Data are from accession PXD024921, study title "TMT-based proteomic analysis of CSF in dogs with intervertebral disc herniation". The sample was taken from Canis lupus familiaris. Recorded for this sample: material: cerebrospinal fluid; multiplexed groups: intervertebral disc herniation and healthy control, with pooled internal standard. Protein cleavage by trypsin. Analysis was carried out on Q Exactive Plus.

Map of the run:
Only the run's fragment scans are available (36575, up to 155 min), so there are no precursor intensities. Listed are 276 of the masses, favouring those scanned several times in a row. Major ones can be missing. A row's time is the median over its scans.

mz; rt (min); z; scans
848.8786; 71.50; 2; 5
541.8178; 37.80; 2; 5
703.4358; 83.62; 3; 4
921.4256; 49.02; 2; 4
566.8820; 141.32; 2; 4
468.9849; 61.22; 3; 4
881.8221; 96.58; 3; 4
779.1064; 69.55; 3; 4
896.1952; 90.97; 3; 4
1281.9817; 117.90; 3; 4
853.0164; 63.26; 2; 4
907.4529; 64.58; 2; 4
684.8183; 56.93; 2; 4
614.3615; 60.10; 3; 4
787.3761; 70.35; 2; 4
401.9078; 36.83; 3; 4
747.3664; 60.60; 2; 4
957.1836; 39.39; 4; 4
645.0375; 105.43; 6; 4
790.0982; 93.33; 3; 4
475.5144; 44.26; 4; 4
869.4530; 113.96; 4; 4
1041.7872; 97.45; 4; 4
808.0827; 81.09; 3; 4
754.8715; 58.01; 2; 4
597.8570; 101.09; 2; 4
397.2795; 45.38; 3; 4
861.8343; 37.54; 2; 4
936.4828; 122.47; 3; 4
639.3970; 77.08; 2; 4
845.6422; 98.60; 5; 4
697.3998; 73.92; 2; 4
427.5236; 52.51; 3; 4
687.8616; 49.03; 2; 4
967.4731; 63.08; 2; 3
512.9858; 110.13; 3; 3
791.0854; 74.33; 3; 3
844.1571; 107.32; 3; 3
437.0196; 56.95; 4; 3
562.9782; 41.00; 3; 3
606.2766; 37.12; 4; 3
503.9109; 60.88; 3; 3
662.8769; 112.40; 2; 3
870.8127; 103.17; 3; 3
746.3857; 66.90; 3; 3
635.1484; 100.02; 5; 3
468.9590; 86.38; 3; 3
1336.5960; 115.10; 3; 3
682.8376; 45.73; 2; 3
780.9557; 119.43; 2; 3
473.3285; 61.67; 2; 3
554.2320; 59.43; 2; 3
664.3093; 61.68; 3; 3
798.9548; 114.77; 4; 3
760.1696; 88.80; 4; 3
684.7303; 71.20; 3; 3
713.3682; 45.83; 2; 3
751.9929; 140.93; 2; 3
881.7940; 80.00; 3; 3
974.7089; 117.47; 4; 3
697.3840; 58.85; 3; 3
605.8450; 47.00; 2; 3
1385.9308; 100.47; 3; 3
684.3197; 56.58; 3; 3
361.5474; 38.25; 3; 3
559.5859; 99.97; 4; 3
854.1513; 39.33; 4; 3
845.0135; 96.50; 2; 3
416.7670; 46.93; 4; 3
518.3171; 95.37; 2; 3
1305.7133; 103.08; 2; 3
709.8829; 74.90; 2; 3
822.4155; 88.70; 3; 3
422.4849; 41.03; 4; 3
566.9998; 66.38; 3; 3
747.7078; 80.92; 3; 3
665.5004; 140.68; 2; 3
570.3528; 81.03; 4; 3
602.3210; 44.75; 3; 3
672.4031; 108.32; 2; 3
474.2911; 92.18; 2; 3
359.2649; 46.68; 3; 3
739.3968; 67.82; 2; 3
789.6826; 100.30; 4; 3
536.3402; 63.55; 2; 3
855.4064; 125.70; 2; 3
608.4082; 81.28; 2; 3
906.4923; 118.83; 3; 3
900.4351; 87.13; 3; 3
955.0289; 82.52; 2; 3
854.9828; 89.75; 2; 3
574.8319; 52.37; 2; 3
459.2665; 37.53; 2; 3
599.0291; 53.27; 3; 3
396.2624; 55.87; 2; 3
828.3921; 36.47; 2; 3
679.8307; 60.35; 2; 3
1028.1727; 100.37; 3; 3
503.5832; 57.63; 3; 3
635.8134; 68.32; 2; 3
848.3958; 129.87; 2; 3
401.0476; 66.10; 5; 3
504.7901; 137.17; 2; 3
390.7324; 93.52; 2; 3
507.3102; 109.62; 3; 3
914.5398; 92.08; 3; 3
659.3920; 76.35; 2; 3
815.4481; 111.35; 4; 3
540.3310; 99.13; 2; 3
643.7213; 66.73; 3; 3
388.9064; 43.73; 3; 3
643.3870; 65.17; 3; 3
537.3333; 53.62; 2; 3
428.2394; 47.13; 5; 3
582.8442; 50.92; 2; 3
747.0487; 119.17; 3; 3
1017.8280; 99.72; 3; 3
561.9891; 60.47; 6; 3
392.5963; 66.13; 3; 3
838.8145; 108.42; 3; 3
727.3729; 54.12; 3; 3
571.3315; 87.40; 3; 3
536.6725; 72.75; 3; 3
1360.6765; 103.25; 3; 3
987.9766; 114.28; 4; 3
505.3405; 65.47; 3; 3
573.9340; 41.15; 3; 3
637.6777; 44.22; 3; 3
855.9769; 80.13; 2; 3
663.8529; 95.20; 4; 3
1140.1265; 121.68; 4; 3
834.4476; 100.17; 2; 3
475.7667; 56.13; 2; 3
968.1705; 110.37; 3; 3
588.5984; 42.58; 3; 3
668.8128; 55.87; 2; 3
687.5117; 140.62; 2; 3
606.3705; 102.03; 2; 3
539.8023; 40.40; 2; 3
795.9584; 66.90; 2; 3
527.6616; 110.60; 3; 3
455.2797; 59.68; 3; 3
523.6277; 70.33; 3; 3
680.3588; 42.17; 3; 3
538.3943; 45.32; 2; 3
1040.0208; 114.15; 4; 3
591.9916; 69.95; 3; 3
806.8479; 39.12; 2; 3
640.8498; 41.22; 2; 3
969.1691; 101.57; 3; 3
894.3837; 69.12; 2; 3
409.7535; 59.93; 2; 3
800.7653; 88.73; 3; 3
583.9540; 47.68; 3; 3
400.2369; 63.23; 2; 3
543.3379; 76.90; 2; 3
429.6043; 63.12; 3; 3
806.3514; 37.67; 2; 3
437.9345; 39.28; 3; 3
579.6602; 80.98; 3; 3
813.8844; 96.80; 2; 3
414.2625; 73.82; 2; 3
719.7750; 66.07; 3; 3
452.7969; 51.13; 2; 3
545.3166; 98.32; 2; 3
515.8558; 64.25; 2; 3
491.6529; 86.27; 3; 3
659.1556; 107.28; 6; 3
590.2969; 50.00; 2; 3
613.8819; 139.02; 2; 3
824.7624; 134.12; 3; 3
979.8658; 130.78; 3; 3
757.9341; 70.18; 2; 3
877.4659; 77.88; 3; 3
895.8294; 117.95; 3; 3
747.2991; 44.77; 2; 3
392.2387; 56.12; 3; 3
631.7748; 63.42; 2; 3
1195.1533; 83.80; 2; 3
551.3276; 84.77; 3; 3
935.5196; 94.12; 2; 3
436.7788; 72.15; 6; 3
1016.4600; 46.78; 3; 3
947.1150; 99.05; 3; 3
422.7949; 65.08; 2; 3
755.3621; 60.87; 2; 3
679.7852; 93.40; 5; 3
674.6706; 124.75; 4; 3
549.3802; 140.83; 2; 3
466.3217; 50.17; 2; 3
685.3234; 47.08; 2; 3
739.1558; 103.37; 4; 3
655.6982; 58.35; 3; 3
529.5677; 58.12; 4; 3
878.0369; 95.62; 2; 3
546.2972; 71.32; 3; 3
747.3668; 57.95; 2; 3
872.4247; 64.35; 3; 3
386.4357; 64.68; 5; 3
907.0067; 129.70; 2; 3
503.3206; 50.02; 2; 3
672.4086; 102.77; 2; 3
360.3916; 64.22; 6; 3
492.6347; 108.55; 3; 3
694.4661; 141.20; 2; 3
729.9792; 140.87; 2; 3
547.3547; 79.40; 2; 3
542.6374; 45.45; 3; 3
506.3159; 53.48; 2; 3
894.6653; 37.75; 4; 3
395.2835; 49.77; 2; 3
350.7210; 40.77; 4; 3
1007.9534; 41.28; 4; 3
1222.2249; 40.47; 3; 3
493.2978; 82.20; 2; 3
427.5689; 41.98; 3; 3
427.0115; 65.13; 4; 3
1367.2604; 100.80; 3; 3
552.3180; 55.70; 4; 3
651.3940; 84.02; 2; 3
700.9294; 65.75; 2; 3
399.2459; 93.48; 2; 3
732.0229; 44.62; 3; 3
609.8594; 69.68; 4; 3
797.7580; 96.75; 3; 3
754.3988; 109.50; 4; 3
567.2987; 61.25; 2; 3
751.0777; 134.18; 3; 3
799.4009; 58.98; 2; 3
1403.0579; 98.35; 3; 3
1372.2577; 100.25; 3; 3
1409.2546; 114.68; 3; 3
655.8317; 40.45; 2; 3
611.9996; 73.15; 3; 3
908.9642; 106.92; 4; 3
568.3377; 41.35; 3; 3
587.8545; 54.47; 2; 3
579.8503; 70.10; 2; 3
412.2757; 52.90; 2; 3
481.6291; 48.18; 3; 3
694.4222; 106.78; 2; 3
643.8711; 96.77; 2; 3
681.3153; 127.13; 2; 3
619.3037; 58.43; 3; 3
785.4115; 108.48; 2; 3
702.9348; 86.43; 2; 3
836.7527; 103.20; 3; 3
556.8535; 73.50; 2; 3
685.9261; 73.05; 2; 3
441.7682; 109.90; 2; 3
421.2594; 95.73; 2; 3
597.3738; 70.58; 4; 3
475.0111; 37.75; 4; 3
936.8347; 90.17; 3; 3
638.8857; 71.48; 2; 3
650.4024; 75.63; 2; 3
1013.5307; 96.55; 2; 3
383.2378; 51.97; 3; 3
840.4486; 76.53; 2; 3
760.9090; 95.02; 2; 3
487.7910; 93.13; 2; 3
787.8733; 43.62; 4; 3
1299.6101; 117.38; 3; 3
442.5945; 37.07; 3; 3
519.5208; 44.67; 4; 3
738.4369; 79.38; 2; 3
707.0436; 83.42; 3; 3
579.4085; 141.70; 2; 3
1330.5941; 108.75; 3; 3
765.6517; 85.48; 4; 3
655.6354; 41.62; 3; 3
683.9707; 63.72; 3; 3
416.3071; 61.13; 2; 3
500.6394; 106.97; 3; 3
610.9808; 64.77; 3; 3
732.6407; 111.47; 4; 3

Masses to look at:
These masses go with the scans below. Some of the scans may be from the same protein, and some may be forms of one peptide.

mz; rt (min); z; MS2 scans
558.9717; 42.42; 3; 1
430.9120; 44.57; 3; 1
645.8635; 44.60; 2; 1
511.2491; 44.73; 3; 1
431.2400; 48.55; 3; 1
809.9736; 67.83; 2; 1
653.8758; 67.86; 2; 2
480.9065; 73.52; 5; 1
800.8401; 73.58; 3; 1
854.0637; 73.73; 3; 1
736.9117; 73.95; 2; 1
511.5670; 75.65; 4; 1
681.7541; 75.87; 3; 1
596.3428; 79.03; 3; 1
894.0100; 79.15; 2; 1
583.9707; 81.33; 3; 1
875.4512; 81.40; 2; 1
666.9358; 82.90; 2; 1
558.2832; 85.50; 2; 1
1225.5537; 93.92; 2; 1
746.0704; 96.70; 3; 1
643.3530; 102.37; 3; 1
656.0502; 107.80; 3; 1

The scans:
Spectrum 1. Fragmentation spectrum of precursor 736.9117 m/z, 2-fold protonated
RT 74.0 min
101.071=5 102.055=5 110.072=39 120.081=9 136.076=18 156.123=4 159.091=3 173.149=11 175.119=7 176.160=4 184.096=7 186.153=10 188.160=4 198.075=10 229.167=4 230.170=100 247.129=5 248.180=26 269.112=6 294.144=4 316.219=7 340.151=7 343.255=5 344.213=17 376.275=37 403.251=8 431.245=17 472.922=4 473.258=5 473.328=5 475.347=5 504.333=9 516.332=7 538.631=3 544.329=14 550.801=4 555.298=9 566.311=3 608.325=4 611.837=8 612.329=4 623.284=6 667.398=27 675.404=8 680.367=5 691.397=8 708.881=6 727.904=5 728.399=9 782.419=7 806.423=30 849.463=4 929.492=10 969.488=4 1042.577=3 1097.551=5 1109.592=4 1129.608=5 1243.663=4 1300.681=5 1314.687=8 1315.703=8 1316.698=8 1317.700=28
Top candidate: [TMT6plex]-NSLFDYQK[TMT6plex]
Certainty: firm
Protein: Fibrinogen alpha chain (FGA, A0A8I3NBI4)
Interpreted peaks: 230.170 (cleaved tag), 376.275 (y(1)), 806.423 (b(5)), 667.398 (y(3)), 136.076 (imm(Y)), 431.245 (b(2)), 344.213 (b(1)), 544.329 (b(3)), 929.492 (y(5)), 120.081 (imm(F)), 504.333 (y(2)), 728.399 (prec-17^2+), 403.251 (a(2)), 691.397 (b(4)), 782.419 (y(4)), 516.332 (a(3)), 316.219 (a(1)), 727.904 (prec-18^2+), 1097.551 (b(7)), 101.071 (imm(Q)), 1129.608 (y(7)), 969.488 (b(6)), 1042.577 (y(6))

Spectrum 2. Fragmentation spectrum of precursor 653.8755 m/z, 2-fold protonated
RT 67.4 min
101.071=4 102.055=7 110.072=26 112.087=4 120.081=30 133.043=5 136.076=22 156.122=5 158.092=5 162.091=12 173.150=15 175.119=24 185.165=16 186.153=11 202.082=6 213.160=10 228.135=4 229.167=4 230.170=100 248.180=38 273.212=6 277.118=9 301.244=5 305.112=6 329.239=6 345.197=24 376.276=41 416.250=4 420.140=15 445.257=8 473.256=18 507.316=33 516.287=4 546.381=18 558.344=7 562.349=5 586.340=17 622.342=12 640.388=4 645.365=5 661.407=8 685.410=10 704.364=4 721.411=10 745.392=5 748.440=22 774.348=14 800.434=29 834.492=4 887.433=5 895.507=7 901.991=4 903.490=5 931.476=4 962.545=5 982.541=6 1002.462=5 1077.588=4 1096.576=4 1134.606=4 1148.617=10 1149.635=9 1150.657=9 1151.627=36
Top candidate: [TMT6plex]-DQLVDMK[TMT6plex]
Certainty: firm
Protein: Fibrinogen alpha chain (FGA, A0A8I3NBI4)
Interpreted peaks: 230.170 (cleaved tag), 376.276 (y(1)), 507.316 (y(2)), 800.434 (b(5)), 345.197 (b(1)), 473.256 (b(2)), 586.340 (b(3)), 622.342 (y(3)), 685.410 (b(4)), 721.411 (y(4)), 445.257 (a(2)), 558.344 (a(3)), 645.365 (prec-17^2+), 962.545 (y(6)), 101.071 (imm(Q)), 834.492 (y(5)), 931.476 (b(6))

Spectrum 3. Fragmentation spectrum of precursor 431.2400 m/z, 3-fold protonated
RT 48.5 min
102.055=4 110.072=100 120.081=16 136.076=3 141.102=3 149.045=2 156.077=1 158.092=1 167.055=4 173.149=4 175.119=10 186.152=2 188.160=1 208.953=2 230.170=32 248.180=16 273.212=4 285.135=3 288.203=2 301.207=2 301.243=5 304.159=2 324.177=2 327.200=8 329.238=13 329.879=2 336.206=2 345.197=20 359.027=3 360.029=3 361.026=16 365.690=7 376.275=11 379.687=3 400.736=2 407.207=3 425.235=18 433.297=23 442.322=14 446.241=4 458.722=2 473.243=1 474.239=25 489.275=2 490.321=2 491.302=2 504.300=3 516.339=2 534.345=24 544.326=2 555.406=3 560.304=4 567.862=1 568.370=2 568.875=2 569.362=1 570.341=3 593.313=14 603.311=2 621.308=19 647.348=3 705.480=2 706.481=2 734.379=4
Top candidate: [TMT6plex]-N[Deamidated]EFHTGK[TMT6plex]
Certainty: firm
Protein: Fibrinogen alpha chain (FGA, A0A8I3NBI4)
Interpreted peaks: 110.072 (imm(H)), 230.170 (cleaved tag), 474.239 (b(2)), 534.345 (y(3)), 433.297 (y(2)), 345.197 (b(1)), 621.308 (b(3)), 425.235 (prec-18^3+), 120.081 (imm(F)), 593.313 (a(3)), 376.275 (y(1)), 327.200 (y(4)-18^2+), 102.055 (imm(E)), 446.241 (a(2)), 285.135 (int. FH), 379.687 (b(4)^2+), 400.736 (y(5)-18^2+), 516.339 (y(3)-18), 336.206 (y(4)^2+), 458.722 (b(6)^2+)

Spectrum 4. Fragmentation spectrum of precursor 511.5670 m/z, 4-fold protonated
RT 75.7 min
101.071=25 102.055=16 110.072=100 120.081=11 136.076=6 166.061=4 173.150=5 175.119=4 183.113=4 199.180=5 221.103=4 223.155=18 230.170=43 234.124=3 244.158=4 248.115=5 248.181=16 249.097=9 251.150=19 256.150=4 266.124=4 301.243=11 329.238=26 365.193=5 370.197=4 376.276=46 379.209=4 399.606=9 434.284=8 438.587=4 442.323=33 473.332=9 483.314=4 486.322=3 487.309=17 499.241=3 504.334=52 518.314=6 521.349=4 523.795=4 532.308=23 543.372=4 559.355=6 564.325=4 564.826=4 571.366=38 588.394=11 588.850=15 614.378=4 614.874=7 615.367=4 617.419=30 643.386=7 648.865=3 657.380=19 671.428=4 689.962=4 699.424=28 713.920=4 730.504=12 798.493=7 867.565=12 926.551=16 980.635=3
Top candidate: [TMT6plex]-VLEQVQHIHLLQK[TMT6plex]
Certainty: firm
Protein: Fibrinogen alpha chain (FGA, A0A8I3NBI4)
Interpreted peaks: 110.072 (imm(H)), 504.334 (y(2)), 376.276 (y(1)), 230.170 (cleaved tag), 571.366 (b(3)), 442.323 (b(2)), 617.419 (y(3)), 699.424 (b(4)), 329.238 (b(1)), 101.071 (imm(Q)), 532.308 (b(7)^2+), 251.150 (int. HI), 657.380 (b(9)^2+), 223.155 (int. HI-28), 487.309 (y(2)-17), 102.055 (imm(E)), 926.551 (b(6)), 588.850 (b(8)^2+), 730.504 (y(4)), 867.565 (y(5)), 301.243 (a(1)), 434.284 (y(5)^2+), 614.874 (y(8)-17^2+), 798.493 (b(5)), 559.355 (y(7)^2+), 365.193 (int. VQH), 266.124 (int. QH), 244.158 (y(2)-17^2+), 671.428 (a(4)), 379.209 (int. QHI), 543.372 (a(3)), 438.587 (b(9)^3+), 523.795 (b(7)-17^2+), 713.920 (b(10)^2+), 486.322 (y(2)-18), 648.865 (b(9)-17^2+)

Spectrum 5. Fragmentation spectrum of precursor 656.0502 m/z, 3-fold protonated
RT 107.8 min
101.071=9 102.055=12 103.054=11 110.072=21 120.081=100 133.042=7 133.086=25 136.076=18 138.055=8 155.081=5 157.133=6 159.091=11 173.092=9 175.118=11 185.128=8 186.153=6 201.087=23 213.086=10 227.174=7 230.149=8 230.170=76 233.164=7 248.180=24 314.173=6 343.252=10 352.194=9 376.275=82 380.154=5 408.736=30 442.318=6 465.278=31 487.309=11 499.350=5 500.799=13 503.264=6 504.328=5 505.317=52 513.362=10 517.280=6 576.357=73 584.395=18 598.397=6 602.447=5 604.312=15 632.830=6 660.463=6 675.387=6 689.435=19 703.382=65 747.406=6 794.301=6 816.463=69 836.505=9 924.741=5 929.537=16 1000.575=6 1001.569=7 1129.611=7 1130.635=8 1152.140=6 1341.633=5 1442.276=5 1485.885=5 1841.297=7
Top candidate: [TMT6plex]-DTGTVLLAEFLAEK[TMT6plex] picked at isotope +1
Certainty: firm
Protein: Sulfhydryl oxidase (QSOX1, A0A8C0PUZ8)
Interpreted peaks: 120.081 (imm(F)), 376.275 (y(1)), 230.170 (cleaved tag), 576.357 (y(3)), 816.463 (b(6)), 703.382 (b(5)), 505.317 (y(2)), 201.087 (int. AE), 689.435 (y(4)), 929.537 (b(7)), 604.312 (b(4)), 102.055 (imm(E)), 487.309 (y(2)-18), 173.092 (int. AE-28), 836.505 (y(5)), 185.128 (int. LA), 227.174 (int. LL), 157.133 (int. LA-28), 314.173 (int. LAE), 1000.575 (b(8)), 675.387 (a(5)), 503.264 (b(3))

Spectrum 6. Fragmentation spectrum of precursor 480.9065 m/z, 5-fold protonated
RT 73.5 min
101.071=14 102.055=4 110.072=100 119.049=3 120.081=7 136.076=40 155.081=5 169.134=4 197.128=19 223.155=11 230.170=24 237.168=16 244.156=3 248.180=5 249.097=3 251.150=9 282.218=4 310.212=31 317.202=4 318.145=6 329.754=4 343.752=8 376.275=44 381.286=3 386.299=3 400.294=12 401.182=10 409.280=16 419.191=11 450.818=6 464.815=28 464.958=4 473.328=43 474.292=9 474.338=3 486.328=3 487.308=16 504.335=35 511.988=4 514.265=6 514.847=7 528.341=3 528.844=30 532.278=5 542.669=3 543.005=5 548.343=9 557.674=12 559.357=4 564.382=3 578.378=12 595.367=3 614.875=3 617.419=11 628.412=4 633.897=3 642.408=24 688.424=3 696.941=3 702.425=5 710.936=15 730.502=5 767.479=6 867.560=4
Compared with scan 4, the neutral mass is about 357.26 Da heavier. Shared peaks include scan 4's y(1), y(2), y(3), y(4), y(5) and y(7)^2+. Moved by the same mass, divided by the ion's charge: that scan's b(7)^2+ to 710.936 (b(8)^2+ here), b(8)^2+ to 767.479 (b(9)^2+ here), b(9)^3+ to 557.674 (b(10)^3+ here).
Top candidate: [TMT6plex]-K[TMT6plex]VLEQVQHIHLLQK[TMT6plex]
Certainty: firm
Protein: Fibrinogen alpha chain (FGA, A0A8I3NBI4)
Interpreted peaks: 110.072 (imm(H)), 376.275 (y(1)), 504.335 (y(2)), 528.844 (b(5)^2+), 464.815 (b(4)^2+), 642.408 (b(7)^2+), 230.170 (cleaved tag), 487.308 (y(2)-17), 710.936 (b(8)^2+), 101.071 (imm(Q)), 400.294 (b(3)^2+), 557.674 (b(10)^3+), 578.378 (b(6)^2+), 223.155 (int. HI-28), 617.419 (y(3)), 251.150 (int. HI), 474.292 (b(8)^3+), 343.752 (b(2)^2+), 767.479 (b(9)^2+), 730.502 (y(4)), 702.425 (b(8)-17^2+), 559.357 (y(7)^2+), 511.988 (b(9)^3+), 867.560 (y(5)), 102.055 (imm(E)), 244.156 (y(2)-17^2+), 595.367 (b(11)^3+), 614.875 (y(8)-17^2+), 633.897 (b(7)-17^2+)

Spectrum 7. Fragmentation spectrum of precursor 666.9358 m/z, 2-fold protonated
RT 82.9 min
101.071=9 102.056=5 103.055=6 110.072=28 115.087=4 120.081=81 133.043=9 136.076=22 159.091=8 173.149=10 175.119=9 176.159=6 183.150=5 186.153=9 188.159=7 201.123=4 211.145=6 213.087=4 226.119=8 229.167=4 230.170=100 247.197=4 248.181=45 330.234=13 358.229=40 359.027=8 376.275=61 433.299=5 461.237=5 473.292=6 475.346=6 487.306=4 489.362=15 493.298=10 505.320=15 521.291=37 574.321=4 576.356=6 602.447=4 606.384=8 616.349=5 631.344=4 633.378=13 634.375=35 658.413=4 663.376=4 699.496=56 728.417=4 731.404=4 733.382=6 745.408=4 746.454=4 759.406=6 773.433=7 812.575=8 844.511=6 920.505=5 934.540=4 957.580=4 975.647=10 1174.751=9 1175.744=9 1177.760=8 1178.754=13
Top candidate: [TMT6plex]-QYLPLLK[TMT6plex]
Certainty: firm
Protein: Fibrinogen alpha chain (FGA, A0A8I3NBI4)
Interpreted peaks: 230.170 (cleaved tag), 376.275 (y(1)), 699.496 (y(4)), 358.229 (b(1)), 521.291 (b(2)), 634.375 (b(3)), 136.076 (imm(Y)), 489.362 (y(2)), 330.234 (a(1)), 975.647 (y(6)), 493.298 (a(2)), 101.071 (imm(Q)), 812.575 (y(5)), 606.384 (a(3)), 844.511 (b(5)), 602.447 (y(3))

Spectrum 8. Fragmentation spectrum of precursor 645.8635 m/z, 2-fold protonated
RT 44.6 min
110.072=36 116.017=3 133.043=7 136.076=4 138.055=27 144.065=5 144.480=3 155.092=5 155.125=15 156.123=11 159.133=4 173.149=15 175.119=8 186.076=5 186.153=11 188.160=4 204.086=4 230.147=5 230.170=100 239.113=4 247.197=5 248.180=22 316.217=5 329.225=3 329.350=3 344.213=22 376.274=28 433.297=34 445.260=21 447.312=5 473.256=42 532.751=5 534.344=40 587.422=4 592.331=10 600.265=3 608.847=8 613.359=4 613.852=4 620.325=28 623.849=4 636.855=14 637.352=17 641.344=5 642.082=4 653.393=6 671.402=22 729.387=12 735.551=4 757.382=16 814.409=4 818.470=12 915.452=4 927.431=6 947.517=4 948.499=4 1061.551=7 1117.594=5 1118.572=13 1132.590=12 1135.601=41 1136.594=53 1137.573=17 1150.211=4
Against scan 3, this peptide measures about 0.99 Da lighter. Shared peaks include that scan's y(1), y(2) and y(3). Shifted by that mass: that scan's b(1) to 344.213, b(2) to 473.256, b(3) to 620.325.
Top candidate: [TMT6plex]-NEFHTGK[TMT6plex]
Certainty: firm
Protein: Fibrinogen alpha chain (FGA, A0A8I3NBI4)
Interpreted peaks: 230.170 (cleaved tag), 473.256 (b(2)), 534.344 (y(3)), 110.072 (imm(H)), 433.297 (y(2)), 620.325 (b(3)), 376.274 (y(1)), 344.213 (b(1)), 671.402 (y(4)), 445.260 (a(2)), 637.352 (prec-17^2+), 757.382 (b(4)), 636.855 (prec-18^2+), 818.470 (y(5)), 729.387 (a(4)), 592.331 (a(3)), 653.393 (y(4)-18), 316.217 (a(1)), 915.452 (b(6)), 947.517 (y(6)), 239.113 (int. HT)

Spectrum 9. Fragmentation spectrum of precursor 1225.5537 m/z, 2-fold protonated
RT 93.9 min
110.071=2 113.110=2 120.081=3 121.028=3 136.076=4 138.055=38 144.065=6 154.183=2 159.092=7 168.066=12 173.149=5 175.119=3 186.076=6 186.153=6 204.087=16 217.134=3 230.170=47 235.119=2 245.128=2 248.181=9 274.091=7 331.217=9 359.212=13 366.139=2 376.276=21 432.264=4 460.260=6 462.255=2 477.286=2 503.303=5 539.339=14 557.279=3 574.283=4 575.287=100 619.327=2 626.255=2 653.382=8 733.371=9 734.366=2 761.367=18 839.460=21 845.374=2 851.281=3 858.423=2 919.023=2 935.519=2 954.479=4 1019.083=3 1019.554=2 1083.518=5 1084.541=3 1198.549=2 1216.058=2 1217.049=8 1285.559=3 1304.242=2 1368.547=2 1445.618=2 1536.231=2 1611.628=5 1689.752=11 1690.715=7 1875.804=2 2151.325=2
Top candidate: [TMT6plex]-ETDWPFC[Carbamidomethyl]SDEDWNYK[TMT6plex]
Certainty: firm
Protein: Fibrinogen alpha chain (FGA, A0A8I3NBI4)
Interpreted peaks: 575.287 (b(3)), 230.170 (cleaved tag), 376.276 (y(1)), 839.460 (y(4)), 761.367 (b(4)), 539.339 (y(2)), 359.212 (b(1)), 1689.752 (y(11)), 733.371 (a(4)), 331.217 (a(1)), 653.382 (y(3)), 1217.049 (prec-17^2+), 159.092 (imm(W)), 460.260 (b(2)), 1611.628 (b(11)), 1083.518 (y(6)), 136.076 (imm(Y)), 432.264 (a(2)), 954.479 (y(5)), 557.279 (b(3)-18), 217.134 (int. PF-28), 120.081 (imm(F)), 1875.804 (y(12)), 1198.549 (y(7)), 1445.618 (y(9)), 858.423 (b(5)), 845.374 (y(11)^2+), 245.128 (int. PF)

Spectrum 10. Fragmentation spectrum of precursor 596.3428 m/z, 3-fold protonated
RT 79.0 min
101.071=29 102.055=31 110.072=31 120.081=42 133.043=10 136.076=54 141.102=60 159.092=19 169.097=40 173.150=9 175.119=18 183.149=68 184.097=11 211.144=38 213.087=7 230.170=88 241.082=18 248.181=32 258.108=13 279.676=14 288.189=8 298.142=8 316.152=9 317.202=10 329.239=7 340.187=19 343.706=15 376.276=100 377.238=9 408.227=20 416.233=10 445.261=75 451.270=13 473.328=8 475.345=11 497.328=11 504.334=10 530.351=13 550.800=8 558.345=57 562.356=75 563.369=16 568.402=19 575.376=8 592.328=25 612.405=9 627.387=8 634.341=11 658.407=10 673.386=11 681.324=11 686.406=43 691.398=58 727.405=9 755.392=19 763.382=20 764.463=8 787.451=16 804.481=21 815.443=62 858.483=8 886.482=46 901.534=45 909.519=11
Top candidate: [TMT6plex]-SQLQEAPLEWK[TMT6plex]
Certainty: firm
Protein: Fibrinogen alpha chain (FGA, A0A8I3NBI4)
Interpreted peaks: 376.276 (y(1)), 230.170 (cleaved tag), 562.356 (y(2)), 445.261 (b(2)), 183.149 (int. PL-28), 815.443 (b(5)), 141.102 (int. AP-28), 691.398 (y(3)), 558.345 (b(3)), 886.482 (b(6)), 901.534 (y(5)), 686.406 (b(4)), 169.097 (int. AP), 211.144 (int. PL), 102.055 (imm(E)), 101.071 (imm(Q)), 804.481 (y(4)), 159.092 (imm(W)), 340.187 (int. PLE), 787.451 (y(4)-17), 530.351 (a(3)), 451.270 (y(5)^2+), 258.108 (int. QE), 673.386 (y(3)-18), 658.407 (a(4)), 317.202 (b(1)), 858.483 (a(6)), 298.142 (int. EAP)

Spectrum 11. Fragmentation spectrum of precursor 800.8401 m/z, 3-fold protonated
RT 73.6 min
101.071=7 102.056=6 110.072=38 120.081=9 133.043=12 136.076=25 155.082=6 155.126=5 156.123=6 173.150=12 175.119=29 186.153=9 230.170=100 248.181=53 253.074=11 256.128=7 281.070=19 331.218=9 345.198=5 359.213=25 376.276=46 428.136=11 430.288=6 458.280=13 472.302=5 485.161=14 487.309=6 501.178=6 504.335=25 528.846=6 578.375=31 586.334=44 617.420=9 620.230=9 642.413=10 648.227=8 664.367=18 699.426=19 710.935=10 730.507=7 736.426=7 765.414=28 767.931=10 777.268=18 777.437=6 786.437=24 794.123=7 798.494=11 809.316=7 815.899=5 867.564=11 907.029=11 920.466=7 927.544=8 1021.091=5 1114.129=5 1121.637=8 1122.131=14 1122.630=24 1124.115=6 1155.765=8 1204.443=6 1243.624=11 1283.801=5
Same neutral mass as scan 6, at another charge and at about the same time. The peaks in common include that scan's b(6)^2+, b(7)^2+, b(8)^2+, y(1), y(2), y(3), y(4) and y(5).
Top candidate: [TMT6plex]-K[TMT6plex]VLEQVQHIHLLQK[TMT6plex]
Certainty: firm
Protein: Fibrinogen alpha chain (FGA, A0A8I3NBI4)
Interpreted peaks: 230.170 (cleaved tag), 376.276 (y(1)), 110.072 (imm(H)), 578.375 (b(6)^2+), 504.335 (y(2)), 867.564 (y(5)), 642.413 (b(7)^2+), 710.935 (b(8)^2+), 617.420 (y(3)), 1155.765 (b(6)), 101.071 (imm(Q)), 730.507 (y(4)), 102.056 (imm(E)), 528.846 (b(5)^2+), 487.309 (y(2)-17), 1283.801 (b(7))

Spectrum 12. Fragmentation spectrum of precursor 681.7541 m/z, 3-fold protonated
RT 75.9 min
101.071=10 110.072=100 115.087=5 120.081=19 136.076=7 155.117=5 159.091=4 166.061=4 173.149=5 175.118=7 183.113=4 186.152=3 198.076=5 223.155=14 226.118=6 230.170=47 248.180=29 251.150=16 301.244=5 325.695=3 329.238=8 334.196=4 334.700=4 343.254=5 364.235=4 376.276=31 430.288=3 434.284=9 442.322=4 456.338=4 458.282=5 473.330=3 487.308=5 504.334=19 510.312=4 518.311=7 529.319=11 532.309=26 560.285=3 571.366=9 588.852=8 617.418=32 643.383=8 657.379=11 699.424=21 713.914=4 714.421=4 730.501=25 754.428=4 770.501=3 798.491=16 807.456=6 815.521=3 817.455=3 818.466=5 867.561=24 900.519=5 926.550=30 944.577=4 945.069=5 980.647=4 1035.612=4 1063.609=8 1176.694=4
Same neutral mass as scan 4, in a different charge state and at about the same time. The peaks in common include scan 4's b(8)^2+, b(9)^2+, y(1), y(2), y(3), y(4), y(5) and y(5)^2+.
Top candidate: [TMT6plex]-VLEQVQHIHLLQK[TMT6plex]
Certainty: firm
Protein: Fibrinogen alpha chain (FGA, A0A8I3NBI4)
Interpreted peaks: 110.072 (imm(H)), 230.170 (cleaved tag), 617.418 (y(3)), 376.276 (y(1)), 926.550 (b(6)), 532.309 (b(7)^2+), 730.501 (y(4)), 867.561 (y(5)), 699.424 (b(4)), 504.334 (y(2)), 798.491 (b(5)), 251.150 (int. HI), 223.155 (int. HI-28), 657.379 (b(9)^2+), 101.071 (imm(Q)), 571.366 (b(3)), 434.284 (y(5)^2+), 329.238 (b(1)), 588.852 (b(8)^2+), 1063.609 (b(7)), 301.244 (a(1)), 487.308 (y(2)-17), 442.322 (b(2)), 980.647 (y(6)), 364.235 (int. IHL), 1176.694 (b(8)), 1035.612 (a(7)), 770.501 (a(5))

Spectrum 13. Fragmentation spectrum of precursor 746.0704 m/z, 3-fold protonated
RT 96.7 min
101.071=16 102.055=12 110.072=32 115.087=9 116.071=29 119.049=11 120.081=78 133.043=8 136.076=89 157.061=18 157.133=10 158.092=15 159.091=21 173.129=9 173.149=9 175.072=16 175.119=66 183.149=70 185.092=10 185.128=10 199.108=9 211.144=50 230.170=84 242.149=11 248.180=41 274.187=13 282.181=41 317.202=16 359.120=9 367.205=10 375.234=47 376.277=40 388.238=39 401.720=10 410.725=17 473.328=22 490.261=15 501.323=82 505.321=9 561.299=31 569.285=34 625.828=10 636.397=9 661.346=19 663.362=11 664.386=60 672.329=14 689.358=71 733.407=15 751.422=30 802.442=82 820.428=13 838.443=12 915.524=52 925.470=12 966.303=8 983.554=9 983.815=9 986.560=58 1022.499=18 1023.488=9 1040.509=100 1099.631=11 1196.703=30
Top candidate: [TMT6plex]-SALYSSSDPLALLQADTVR
Certainty: firm
Protein: Sulfhydryl oxidase (QSOX1, A0A8C0PUZ8)
Interpreted peaks: 1040.509 (b(8)), 136.076 (imm(Y)), 230.170 (cleaved tag), 802.442 (y(7)), 501.323 (b(3)), 689.358 (y(6)), 183.149 (int. PL-28), 175.119 (y(1)), 664.386 (b(4)), 986.560 (y(9)), 915.524 (y(8)), 211.144 (int. PL), 375.234 (y(3)), 282.181 (int. PLA), 388.238 (b(2)), 561.299 (y(5)), 1196.703 (y(11)), 751.422 (b(5)), 473.328 (a(3)), 157.061 (int. SS-18), 1022.499 (b(8)-18), 175.072 (int. SS), 101.071 (imm(Q)), 317.202 (b(1)), 733.407 (b(5)-18), 158.092 (y(1)-17), 490.261 (y(4)), 672.329 (y(6)-17), 274.187 (y(2)), 838.443 (b(6)), 242.149 (int. LQ), 157.133 (int. AL-28), 401.720 (y(7)^2+), 185.128 (int. AL)

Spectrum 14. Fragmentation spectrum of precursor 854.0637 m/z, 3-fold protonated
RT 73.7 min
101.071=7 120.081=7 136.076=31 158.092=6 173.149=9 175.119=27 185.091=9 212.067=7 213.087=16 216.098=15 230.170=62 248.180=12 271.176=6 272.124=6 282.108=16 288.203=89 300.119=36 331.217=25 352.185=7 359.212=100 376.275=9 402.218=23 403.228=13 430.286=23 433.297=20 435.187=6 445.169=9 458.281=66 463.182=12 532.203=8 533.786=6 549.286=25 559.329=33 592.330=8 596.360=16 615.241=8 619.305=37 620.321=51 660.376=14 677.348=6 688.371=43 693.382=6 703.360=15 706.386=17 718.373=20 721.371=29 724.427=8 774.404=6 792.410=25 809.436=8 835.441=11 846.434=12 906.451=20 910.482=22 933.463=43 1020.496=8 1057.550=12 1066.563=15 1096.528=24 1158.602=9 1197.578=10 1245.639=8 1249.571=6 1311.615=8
Top candidate: [TMT6plex]-GDFATANNNDNTYSQVSEDLR
Certainty: firm
Protein: Fibrinogen alpha chain (FGA, A0A8I3NBI4)
Interpreted peaks: 288.203 (y(2)), 230.170 (cleaved tag), 620.321 (b(4)), 933.463 (y(8)), 619.305 (y(5)), 136.076 (imm(Y)), 721.371 (b(5)), 175.119 (y(1)), 792.410 (b(6)), 549.286 (b(3)), 1096.528 (y(9)), 402.218 (b(2)), 906.451 (b(7)), 718.373 (y(6)), 703.360 (b(5)-18), 216.098 (int. NT), 403.228 (y(3)), 846.434 (y(7)), 1197.578 (y(10)), 445.169 (int. NDNT), 1311.615 (y(11)), 592.330 (a(4)), 1020.496 (b(8)), 101.071 (imm(Q)), 120.081 (imm(F)), 1249.571 (b(10)), 774.404 (b(6)-18), 158.092 (y(1)-17), 435.187 (int. DFAT), 693.382 (a(5)), 271.176 (y(2)-17)

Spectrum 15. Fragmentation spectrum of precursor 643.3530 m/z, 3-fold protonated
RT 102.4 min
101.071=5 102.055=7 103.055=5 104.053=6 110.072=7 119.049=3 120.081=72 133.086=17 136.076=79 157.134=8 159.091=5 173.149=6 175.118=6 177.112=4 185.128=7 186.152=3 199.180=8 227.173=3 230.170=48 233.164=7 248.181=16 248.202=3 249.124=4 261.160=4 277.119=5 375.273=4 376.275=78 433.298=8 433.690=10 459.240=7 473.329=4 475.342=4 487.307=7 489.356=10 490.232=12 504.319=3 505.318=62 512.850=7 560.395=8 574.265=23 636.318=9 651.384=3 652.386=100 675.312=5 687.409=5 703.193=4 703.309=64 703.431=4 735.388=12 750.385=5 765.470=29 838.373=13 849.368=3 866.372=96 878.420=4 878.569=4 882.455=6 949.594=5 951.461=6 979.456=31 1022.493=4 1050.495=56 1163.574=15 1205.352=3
Top candidate: [TMT6plex]-NDDEYLALIFEK[TMT6plex]
Certainty: firm
Protein: Sulfhydryl oxidase (QSOX1, A0A8C0PUZ8)
Interpreted peaks: 652.386 (y(3)), 866.372 (b(5)), 136.076 (imm(Y)), 376.275 (y(1)), 120.081 (imm(F)), 703.309 (b(4)), 505.318 (y(2)), 1050.495 (b(7)), 230.170 (cleaved tag), 979.456 (b(6)), 765.470 (y(4)), 574.265 (b(3)), 1163.574 (b(8)), 838.373 (a(5)), 157.134 (int. LA-28), 199.180 (int. LI-28), 233.164 (int. IF-28), 459.240 (b(2)), 102.055 (imm(E)), 185.128 (int. LA), 487.307 (y(2)-18), 951.461 (a(6)), 675.312 (a(4)), 949.594 (y(6)), 277.119 (int. FE), 249.124 (int. FE-28), 1022.493 (a(7)), 261.160 (int. IF), 227.173 (int. LI)

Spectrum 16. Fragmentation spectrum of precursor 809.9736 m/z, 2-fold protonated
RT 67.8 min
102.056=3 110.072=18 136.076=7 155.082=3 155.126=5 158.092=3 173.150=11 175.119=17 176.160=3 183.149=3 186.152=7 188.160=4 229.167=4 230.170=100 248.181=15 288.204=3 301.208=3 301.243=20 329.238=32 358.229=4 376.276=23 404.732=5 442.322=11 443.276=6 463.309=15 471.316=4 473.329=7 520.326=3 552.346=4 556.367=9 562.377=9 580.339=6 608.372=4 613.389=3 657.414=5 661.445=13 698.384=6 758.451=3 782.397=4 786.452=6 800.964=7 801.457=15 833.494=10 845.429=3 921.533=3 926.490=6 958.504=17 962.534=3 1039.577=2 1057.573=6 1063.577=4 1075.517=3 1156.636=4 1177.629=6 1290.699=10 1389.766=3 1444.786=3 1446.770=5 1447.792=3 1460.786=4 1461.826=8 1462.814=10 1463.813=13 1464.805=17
Top candidate: [TMT6plex]-VLNTEGDVVSK[TMT6plex]
Certainty: firm
Protein: Sulfhydryl oxidase (QSOX1, A0A8C0PUZ8)
Interpreted peaks: 230.170 (cleaved tag), 329.238 (b(1)), 376.276 (y(1)), 301.243 (a(1)), 958.504 (b(7)), 463.309 (y(2)), 801.457 (prec-17^2+), 661.445 (y(4)), 442.322 (b(2)), 1290.699 (y(10)), 833.494 (y(6)), 562.377 (y(3)), 556.367 (b(3)), 800.964 (prec-18^2+), 786.452 (b(5)), 1057.573 (b(8)), 1177.629 (y(9)), 657.414 (b(4)), 1063.577 (y(8)), 1156.636 (b(9)), 962.534 (y(7)), 102.056 (imm(E))

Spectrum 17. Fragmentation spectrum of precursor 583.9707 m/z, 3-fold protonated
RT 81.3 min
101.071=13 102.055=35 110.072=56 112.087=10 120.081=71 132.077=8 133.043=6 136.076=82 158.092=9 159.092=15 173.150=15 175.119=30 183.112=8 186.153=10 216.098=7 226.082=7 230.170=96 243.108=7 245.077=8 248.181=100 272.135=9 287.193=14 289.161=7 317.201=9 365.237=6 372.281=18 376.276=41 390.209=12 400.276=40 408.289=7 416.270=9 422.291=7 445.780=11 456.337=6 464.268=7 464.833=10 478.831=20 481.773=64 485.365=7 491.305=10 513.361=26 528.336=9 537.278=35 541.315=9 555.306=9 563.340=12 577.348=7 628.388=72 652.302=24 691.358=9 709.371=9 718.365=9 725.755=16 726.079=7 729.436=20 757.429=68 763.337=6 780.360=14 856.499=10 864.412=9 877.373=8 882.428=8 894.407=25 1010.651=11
Top candidate: [TMT6plex]-GLIDEVNQDFTNR
Certainty: firm
Protein: Fibrinogen alpha chain (FGA, A0A8I3NBI4)
Interpreted peaks: 230.170 (cleaved tag), 628.388 (b(4)), 120.081 (imm(F)), 757.429 (b(5)), 400.276 (b(2)), 102.055 (imm(E)), 537.278 (y(4)), 175.119 (y(1)), 513.361 (b(3)), 894.407 (y(7)), 652.302 (y(5)), 729.436 (a(5)), 372.281 (a(2)), 287.193 (b(1)), 780.360 (y(6)), 101.071 (imm(Q)), 390.209 (y(3)), 112.087 (imm(R-17)), 856.499 (b(6)), 158.092 (y(1)-17), 272.135 (y(2)-17), 877.373 (y(7)-17), 289.161 (y(2)), 485.365 (a(3)), 763.337 (y(6)-17)

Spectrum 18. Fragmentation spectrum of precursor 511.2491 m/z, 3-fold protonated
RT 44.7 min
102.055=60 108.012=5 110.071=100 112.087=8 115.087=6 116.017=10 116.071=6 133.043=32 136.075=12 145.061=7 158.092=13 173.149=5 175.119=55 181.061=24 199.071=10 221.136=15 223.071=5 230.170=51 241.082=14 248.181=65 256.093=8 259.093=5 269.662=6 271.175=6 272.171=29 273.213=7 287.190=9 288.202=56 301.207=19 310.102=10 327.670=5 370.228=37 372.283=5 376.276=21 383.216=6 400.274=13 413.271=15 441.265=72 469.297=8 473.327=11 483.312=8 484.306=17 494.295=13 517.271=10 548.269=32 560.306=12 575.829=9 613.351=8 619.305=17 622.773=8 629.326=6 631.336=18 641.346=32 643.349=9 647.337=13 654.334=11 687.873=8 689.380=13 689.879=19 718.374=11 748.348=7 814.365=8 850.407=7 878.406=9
Top candidate: [TMT6plex]-GLC[Carbamidomethyl]SAC[Carbamidomethyl]HNDLR
Certainty: firm
Protein: Sulfhydryl oxidase (QSOX1, A0A8C0PUZ8)
Interpreted peaks: 110.071 (imm(H)), 288.202 (y(2)), 175.119 (y(1)), 230.170 (cleaved tag), 133.043 (imm(C(cam))), 400.274 (b(2)), 647.337 (b(4)), 158.092 (y(1)-17), 560.306 (b(3)), 654.334 (y(5)), 718.374 (b(5)), 517.271 (y(4)), 287.190 (b(1)), 878.406 (b(6)), 622.773 (b(9)^2+), 814.365 (y(6)), 112.087 (imm(R-17)), 850.407 (a(6)), 271.175 (y(2)-17), 629.326 (b(4)-18), 327.670 (y(5)^2+), 372.283 (a(2))

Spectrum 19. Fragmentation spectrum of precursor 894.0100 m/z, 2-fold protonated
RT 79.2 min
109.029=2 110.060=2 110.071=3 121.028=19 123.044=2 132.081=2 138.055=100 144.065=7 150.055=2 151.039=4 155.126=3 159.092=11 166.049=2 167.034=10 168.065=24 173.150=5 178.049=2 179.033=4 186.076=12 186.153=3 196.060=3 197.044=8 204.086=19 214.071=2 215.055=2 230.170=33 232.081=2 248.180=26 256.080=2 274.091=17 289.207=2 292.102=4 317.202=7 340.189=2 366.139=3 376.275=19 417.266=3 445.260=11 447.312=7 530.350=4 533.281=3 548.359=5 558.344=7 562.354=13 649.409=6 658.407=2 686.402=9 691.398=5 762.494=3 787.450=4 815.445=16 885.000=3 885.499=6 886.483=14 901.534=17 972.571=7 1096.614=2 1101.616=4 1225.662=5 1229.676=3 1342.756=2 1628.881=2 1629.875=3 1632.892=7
Same neutral mass as scan 10, in a different charge state and at about the same time. Shared peaks include that scan's b(3), b(4), b(5), b(6), y(1), y(2), y(3) and y(5).
Top candidate: [TMT6plex]-SQLQEAPLEWK[TMT6plex]
Certainty: firm
Protein: Fibrinogen alpha chain (FGA, A0A8I3NBI4)
Interpreted peaks: 230.170 (cleaved tag), 376.275 (y(1)), 901.534 (y(5)), 815.445 (b(5)), 886.483 (b(6)), 562.354 (y(2)), 445.260 (b(2)), 159.092 (imm(W)), 686.402 (b(4)), 317.202 (b(1)), 972.571 (y(6)), 558.344 (b(3)), 885.499 (prec-17^2+), 691.398 (y(3)), 1225.662 (b(9)), 1101.616 (y(7)), 530.350 (a(3)), 787.450 (y(4)-17), 417.266 (a(2)), 885.000 (prec-18^2+), 1229.676 (y(8)), 289.207 (a(1)), 658.407 (a(4)), 1096.614 (b(8)), 1342.756 (y(9)), 340.189 (int. PLE)

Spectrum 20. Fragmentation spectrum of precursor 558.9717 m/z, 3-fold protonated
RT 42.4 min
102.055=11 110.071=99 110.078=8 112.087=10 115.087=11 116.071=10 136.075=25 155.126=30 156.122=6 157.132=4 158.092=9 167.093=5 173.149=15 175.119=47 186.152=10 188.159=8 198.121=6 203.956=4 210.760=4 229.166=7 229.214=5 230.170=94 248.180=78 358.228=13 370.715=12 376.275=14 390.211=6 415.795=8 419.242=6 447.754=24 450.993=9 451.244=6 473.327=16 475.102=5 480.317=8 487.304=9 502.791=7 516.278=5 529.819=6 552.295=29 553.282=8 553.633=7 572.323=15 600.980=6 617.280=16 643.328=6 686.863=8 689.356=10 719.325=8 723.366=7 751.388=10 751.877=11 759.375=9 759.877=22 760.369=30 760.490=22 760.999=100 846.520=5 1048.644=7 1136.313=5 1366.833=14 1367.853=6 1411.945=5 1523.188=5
Top candidate: [TMT6plex]-QVDK[TMT6plex]EGPC[Carbamidomethyl]QR
Certainty: fair
Protein: Triggering receptor expressed on myeloid cells 2 (TREM2, A0A8C0RXV4), if the peptide is right
Interpreted peaks: 230.170 (cleaved tag), 175.119 (y(1)), 552.295 (y(7)^2+), 617.280 (y(5)), 572.323 (b(3)), 358.228 (b(1)), 102.055 (imm(E)), 112.087 (imm(R-17)), 158.092 (y(1)-17), 686.863 (b(8)^2+), 529.819 (b(5)^2+)

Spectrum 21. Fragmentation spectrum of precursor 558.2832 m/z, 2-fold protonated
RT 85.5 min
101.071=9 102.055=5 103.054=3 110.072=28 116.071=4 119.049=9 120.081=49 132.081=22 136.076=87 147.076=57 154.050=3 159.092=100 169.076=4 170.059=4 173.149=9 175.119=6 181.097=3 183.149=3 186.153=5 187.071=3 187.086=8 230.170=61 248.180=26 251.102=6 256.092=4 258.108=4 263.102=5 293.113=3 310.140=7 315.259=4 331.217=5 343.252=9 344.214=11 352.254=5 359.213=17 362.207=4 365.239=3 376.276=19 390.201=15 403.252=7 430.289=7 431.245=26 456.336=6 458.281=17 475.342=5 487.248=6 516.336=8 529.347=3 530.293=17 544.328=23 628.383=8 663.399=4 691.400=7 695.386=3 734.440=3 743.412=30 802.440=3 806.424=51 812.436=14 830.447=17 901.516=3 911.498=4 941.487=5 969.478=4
Compared with scan 1, this peptide measures about 357.26 Da lighter. Recurring here: that scan's b(1), b(2), b(3), b(4) and b(5). Shifted by that mass: scan 1's y(2) to 147.076 (y(1) here), y(3) to 310.140 (y(2) here).
Top candidate: [TMT6plex]-NSLFDYQ
Certainty: firm
Protein: Fibrinogen alpha chain (FGA, A0A8I3NBI4)
Interpreted peaks: 136.076 (imm(Y)), 230.170 (cleaved tag), 147.076 (y(1)), 806.424 (b(5)), 120.081 (imm(F)), 431.245 (b(2)), 544.328 (b(3)), 344.214 (b(1)), 101.071 (imm(Q)), 516.336 (a(3)), 691.400 (b(4)), 403.252 (a(2)), 310.140 (y(2)), 663.399 (a(4)), 293.113 (y(2)-17)

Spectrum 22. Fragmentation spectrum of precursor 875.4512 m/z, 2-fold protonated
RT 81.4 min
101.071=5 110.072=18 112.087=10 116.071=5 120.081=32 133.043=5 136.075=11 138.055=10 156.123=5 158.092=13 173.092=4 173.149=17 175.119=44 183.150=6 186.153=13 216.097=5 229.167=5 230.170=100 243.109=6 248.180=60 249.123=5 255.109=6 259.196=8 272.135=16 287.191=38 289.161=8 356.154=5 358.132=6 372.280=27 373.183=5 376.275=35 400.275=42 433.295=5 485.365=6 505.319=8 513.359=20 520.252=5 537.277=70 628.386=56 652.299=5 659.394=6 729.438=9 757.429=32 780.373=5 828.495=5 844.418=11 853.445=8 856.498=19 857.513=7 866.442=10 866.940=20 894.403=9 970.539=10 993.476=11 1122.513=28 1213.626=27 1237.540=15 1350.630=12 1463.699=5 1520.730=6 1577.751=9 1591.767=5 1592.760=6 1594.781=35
The same neutral mass as scan 17, at another charge and at about the same time. Shared peaks include that scan's b(4), b(5), b(6), y(1), y(2), y(4), y(5) and y(7).
Top candidate: [TMT6plex]-GLIDEVNQDFTNR
Certainty: firm
Protein: Fibrinogen alpha chain (FGA, A0A8I3NBI4)
Interpreted peaks: 230.170 (cleaved tag), 537.277 (y(4)), 628.386 (b(4)), 175.119 (y(1)), 400.275 (b(2)), 287.191 (b(1)), 120.081 (imm(F)), 757.429 (b(5)), 1122.513 (y(9)), 372.280 (a(2)), 1213.626 (b(9)), 513.359 (b(3)), 866.940 (prec-17^2+), 856.498 (b(6)), 272.135 (y(2)-17), 1237.540 (y(10)), 158.092 (y(1)-17), 1350.630 (y(11)), 993.476 (y(8)), 866.442 (prec-18^2+), 112.087 (imm(R-17)), 970.539 (b(7)), 894.403 (y(7)), 729.438 (a(5)), 259.196 (a(1)), 289.161 (y(2)), 243.109 (int. NQ), 485.365 (a(3)), 520.252 (y(4)-17), 216.097 (int. TN), 249.123 (int. FT), 1463.699 (y(12)), 373.183 (y(3)-17), 101.071 (imm(Q)), 652.299 (y(5))

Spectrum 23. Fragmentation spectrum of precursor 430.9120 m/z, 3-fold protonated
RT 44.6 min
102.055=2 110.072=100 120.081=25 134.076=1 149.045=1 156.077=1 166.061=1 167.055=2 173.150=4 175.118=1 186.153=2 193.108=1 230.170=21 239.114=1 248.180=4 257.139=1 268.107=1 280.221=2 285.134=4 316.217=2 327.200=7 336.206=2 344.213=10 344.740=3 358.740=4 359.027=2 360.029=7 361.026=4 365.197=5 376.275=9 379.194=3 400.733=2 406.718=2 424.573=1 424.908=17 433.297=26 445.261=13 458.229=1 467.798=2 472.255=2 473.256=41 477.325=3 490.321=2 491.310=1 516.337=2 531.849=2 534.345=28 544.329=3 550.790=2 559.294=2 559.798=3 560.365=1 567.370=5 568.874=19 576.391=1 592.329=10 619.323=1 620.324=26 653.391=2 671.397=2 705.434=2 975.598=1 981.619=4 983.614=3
The same neutral mass as scan 8, at another charge and at about the same time. Shared peaks include scan 8's b(1), b(2), b(3), y(1), y(2), y(3) and y(4).
Top candidate: [TMT6plex]-NEFHTGK[TMT6plex]
Certainty: firm
Protein: Fibrinogen alpha chain (FGA, A0A8I3NBI4)
Interpreted peaks: 110.072 (imm(H)), 473.256 (b(2)), 534.345 (y(3)), 433.297 (y(2)), 620.324 (b(3)), 120.081 (imm(F)), 230.170 (cleaved tag), 424.908 (prec-18^3+), 445.261 (a(2)), 344.213 (b(1)), 592.329 (a(3)), 376.275 (y(1)), 327.200 (y(4)-18^2+), 285.134 (int. FH), 379.194 (b(4)^2+), 516.337 (y(3)-18), 400.733 (y(5)-18^2+), 316.217 (a(1)), 102.055 (imm(E)), 653.391 (y(4)-18), 336.206 (y(4)^2+), 671.397 (y(4)), 239.114 (int. HT), 458.229 (b(6)^2+), 257.139 (int. FH-28)

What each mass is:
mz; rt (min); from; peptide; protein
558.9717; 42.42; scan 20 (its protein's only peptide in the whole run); [TMT6plex]-QVDK[TMT6plex]EGPC[Carbamidomethyl]QR (uncertain); TREM2, if the peptide is right (rests on one peptide)
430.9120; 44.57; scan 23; [TMT6plex]-NEFHTGK[TMT6plex]; FGA
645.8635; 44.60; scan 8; [TMT6plex]-NEFHTGK[TMT6plex]; FGA
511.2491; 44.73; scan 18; [TMT6plex]-GLC[Carbamidomethyl]SAC[Carbamidomethyl]HNDLR; QSOX1
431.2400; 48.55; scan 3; [TMT6plex]-N[Deamidated]EFHTGK[TMT6plex]; FGA
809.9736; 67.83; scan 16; [TMT6plex]-VLNTEGDVVSK[TMT6plex]; QSOX1
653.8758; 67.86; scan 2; [TMT6plex]-DQLVDMK[TMT6plex]; FGA
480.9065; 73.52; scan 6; [TMT6plex]-K[TMT6plex]VLEQVQHIHLLQK[TMT6plex]; FGA
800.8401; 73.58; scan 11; [TMT6plex]-K[TMT6plex]VLEQVQHIHLLQK[TMT6plex]; FGA
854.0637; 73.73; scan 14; [TMT6plex]-GDFATANNNDNTYSQVSEDLR; FGA
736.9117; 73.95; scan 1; [TMT6plex]-NSLFDYQK[TMT6plex]; FGA
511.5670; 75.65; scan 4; [TMT6plex]-VLEQVQHIHLLQK[TMT6plex]; FGA
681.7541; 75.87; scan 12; [TMT6plex]-VLEQVQHIHLLQK[TMT6plex]; FGA
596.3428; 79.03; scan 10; [TMT6plex]-SQLQEAPLEWK[TMT6plex]; FGA
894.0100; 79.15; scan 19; [TMT6plex]-SQLQEAPLEWK[TMT6plex]; FGA
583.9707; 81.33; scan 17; [TMT6plex]-GLIDEVNQDFTNR; FGA
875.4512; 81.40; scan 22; [TMT6plex]-GLIDEVNQDFTNR; FGA
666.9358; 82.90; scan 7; [TMT6plex]-QYLPLLK[TMT6plex]; FGA
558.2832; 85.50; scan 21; [TMT6plex]-NSLFDYQ; FGA
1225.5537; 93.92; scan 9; [TMT6plex]-ETDWPFC[Carbamidomethyl]SDEDWNYK[TMT6plex]; FGA
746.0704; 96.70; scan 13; [TMT6plex]-SALYSSSDPLALLQADTVR; QSOX1
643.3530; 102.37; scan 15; [TMT6plex]-NDDEYLALIFEK[TMT6plex]; QSOX1
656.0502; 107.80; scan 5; [TMT6plex]-DTGTVLLAEFLAEK[TMT6plex] picked at isotope +1; QSOX1

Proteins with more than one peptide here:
- Scans 1, 2, 3, 4, 6, 7, 8, 9, 10, 11, 12, 14, 17, 19, 21, 22 and 23: 11 peptides of Fibrinogen alpha chain (FGA, A0A8I3NBI4). These scans cover residues 49-63, 72-84, 90-97, 115-135, 144-157, 161-167, 219-225, 239-249 and 476-482 of its 907 residues.
- Scans 5, 13, 15, 16 and 18: 5 peptides of Sulfhydryl oxidase (QSOX1, A0A8C0PUZ8). These scans cover residues 31-49, 181-192, 216-226, 505-515 and 639-652 of its 740 residues.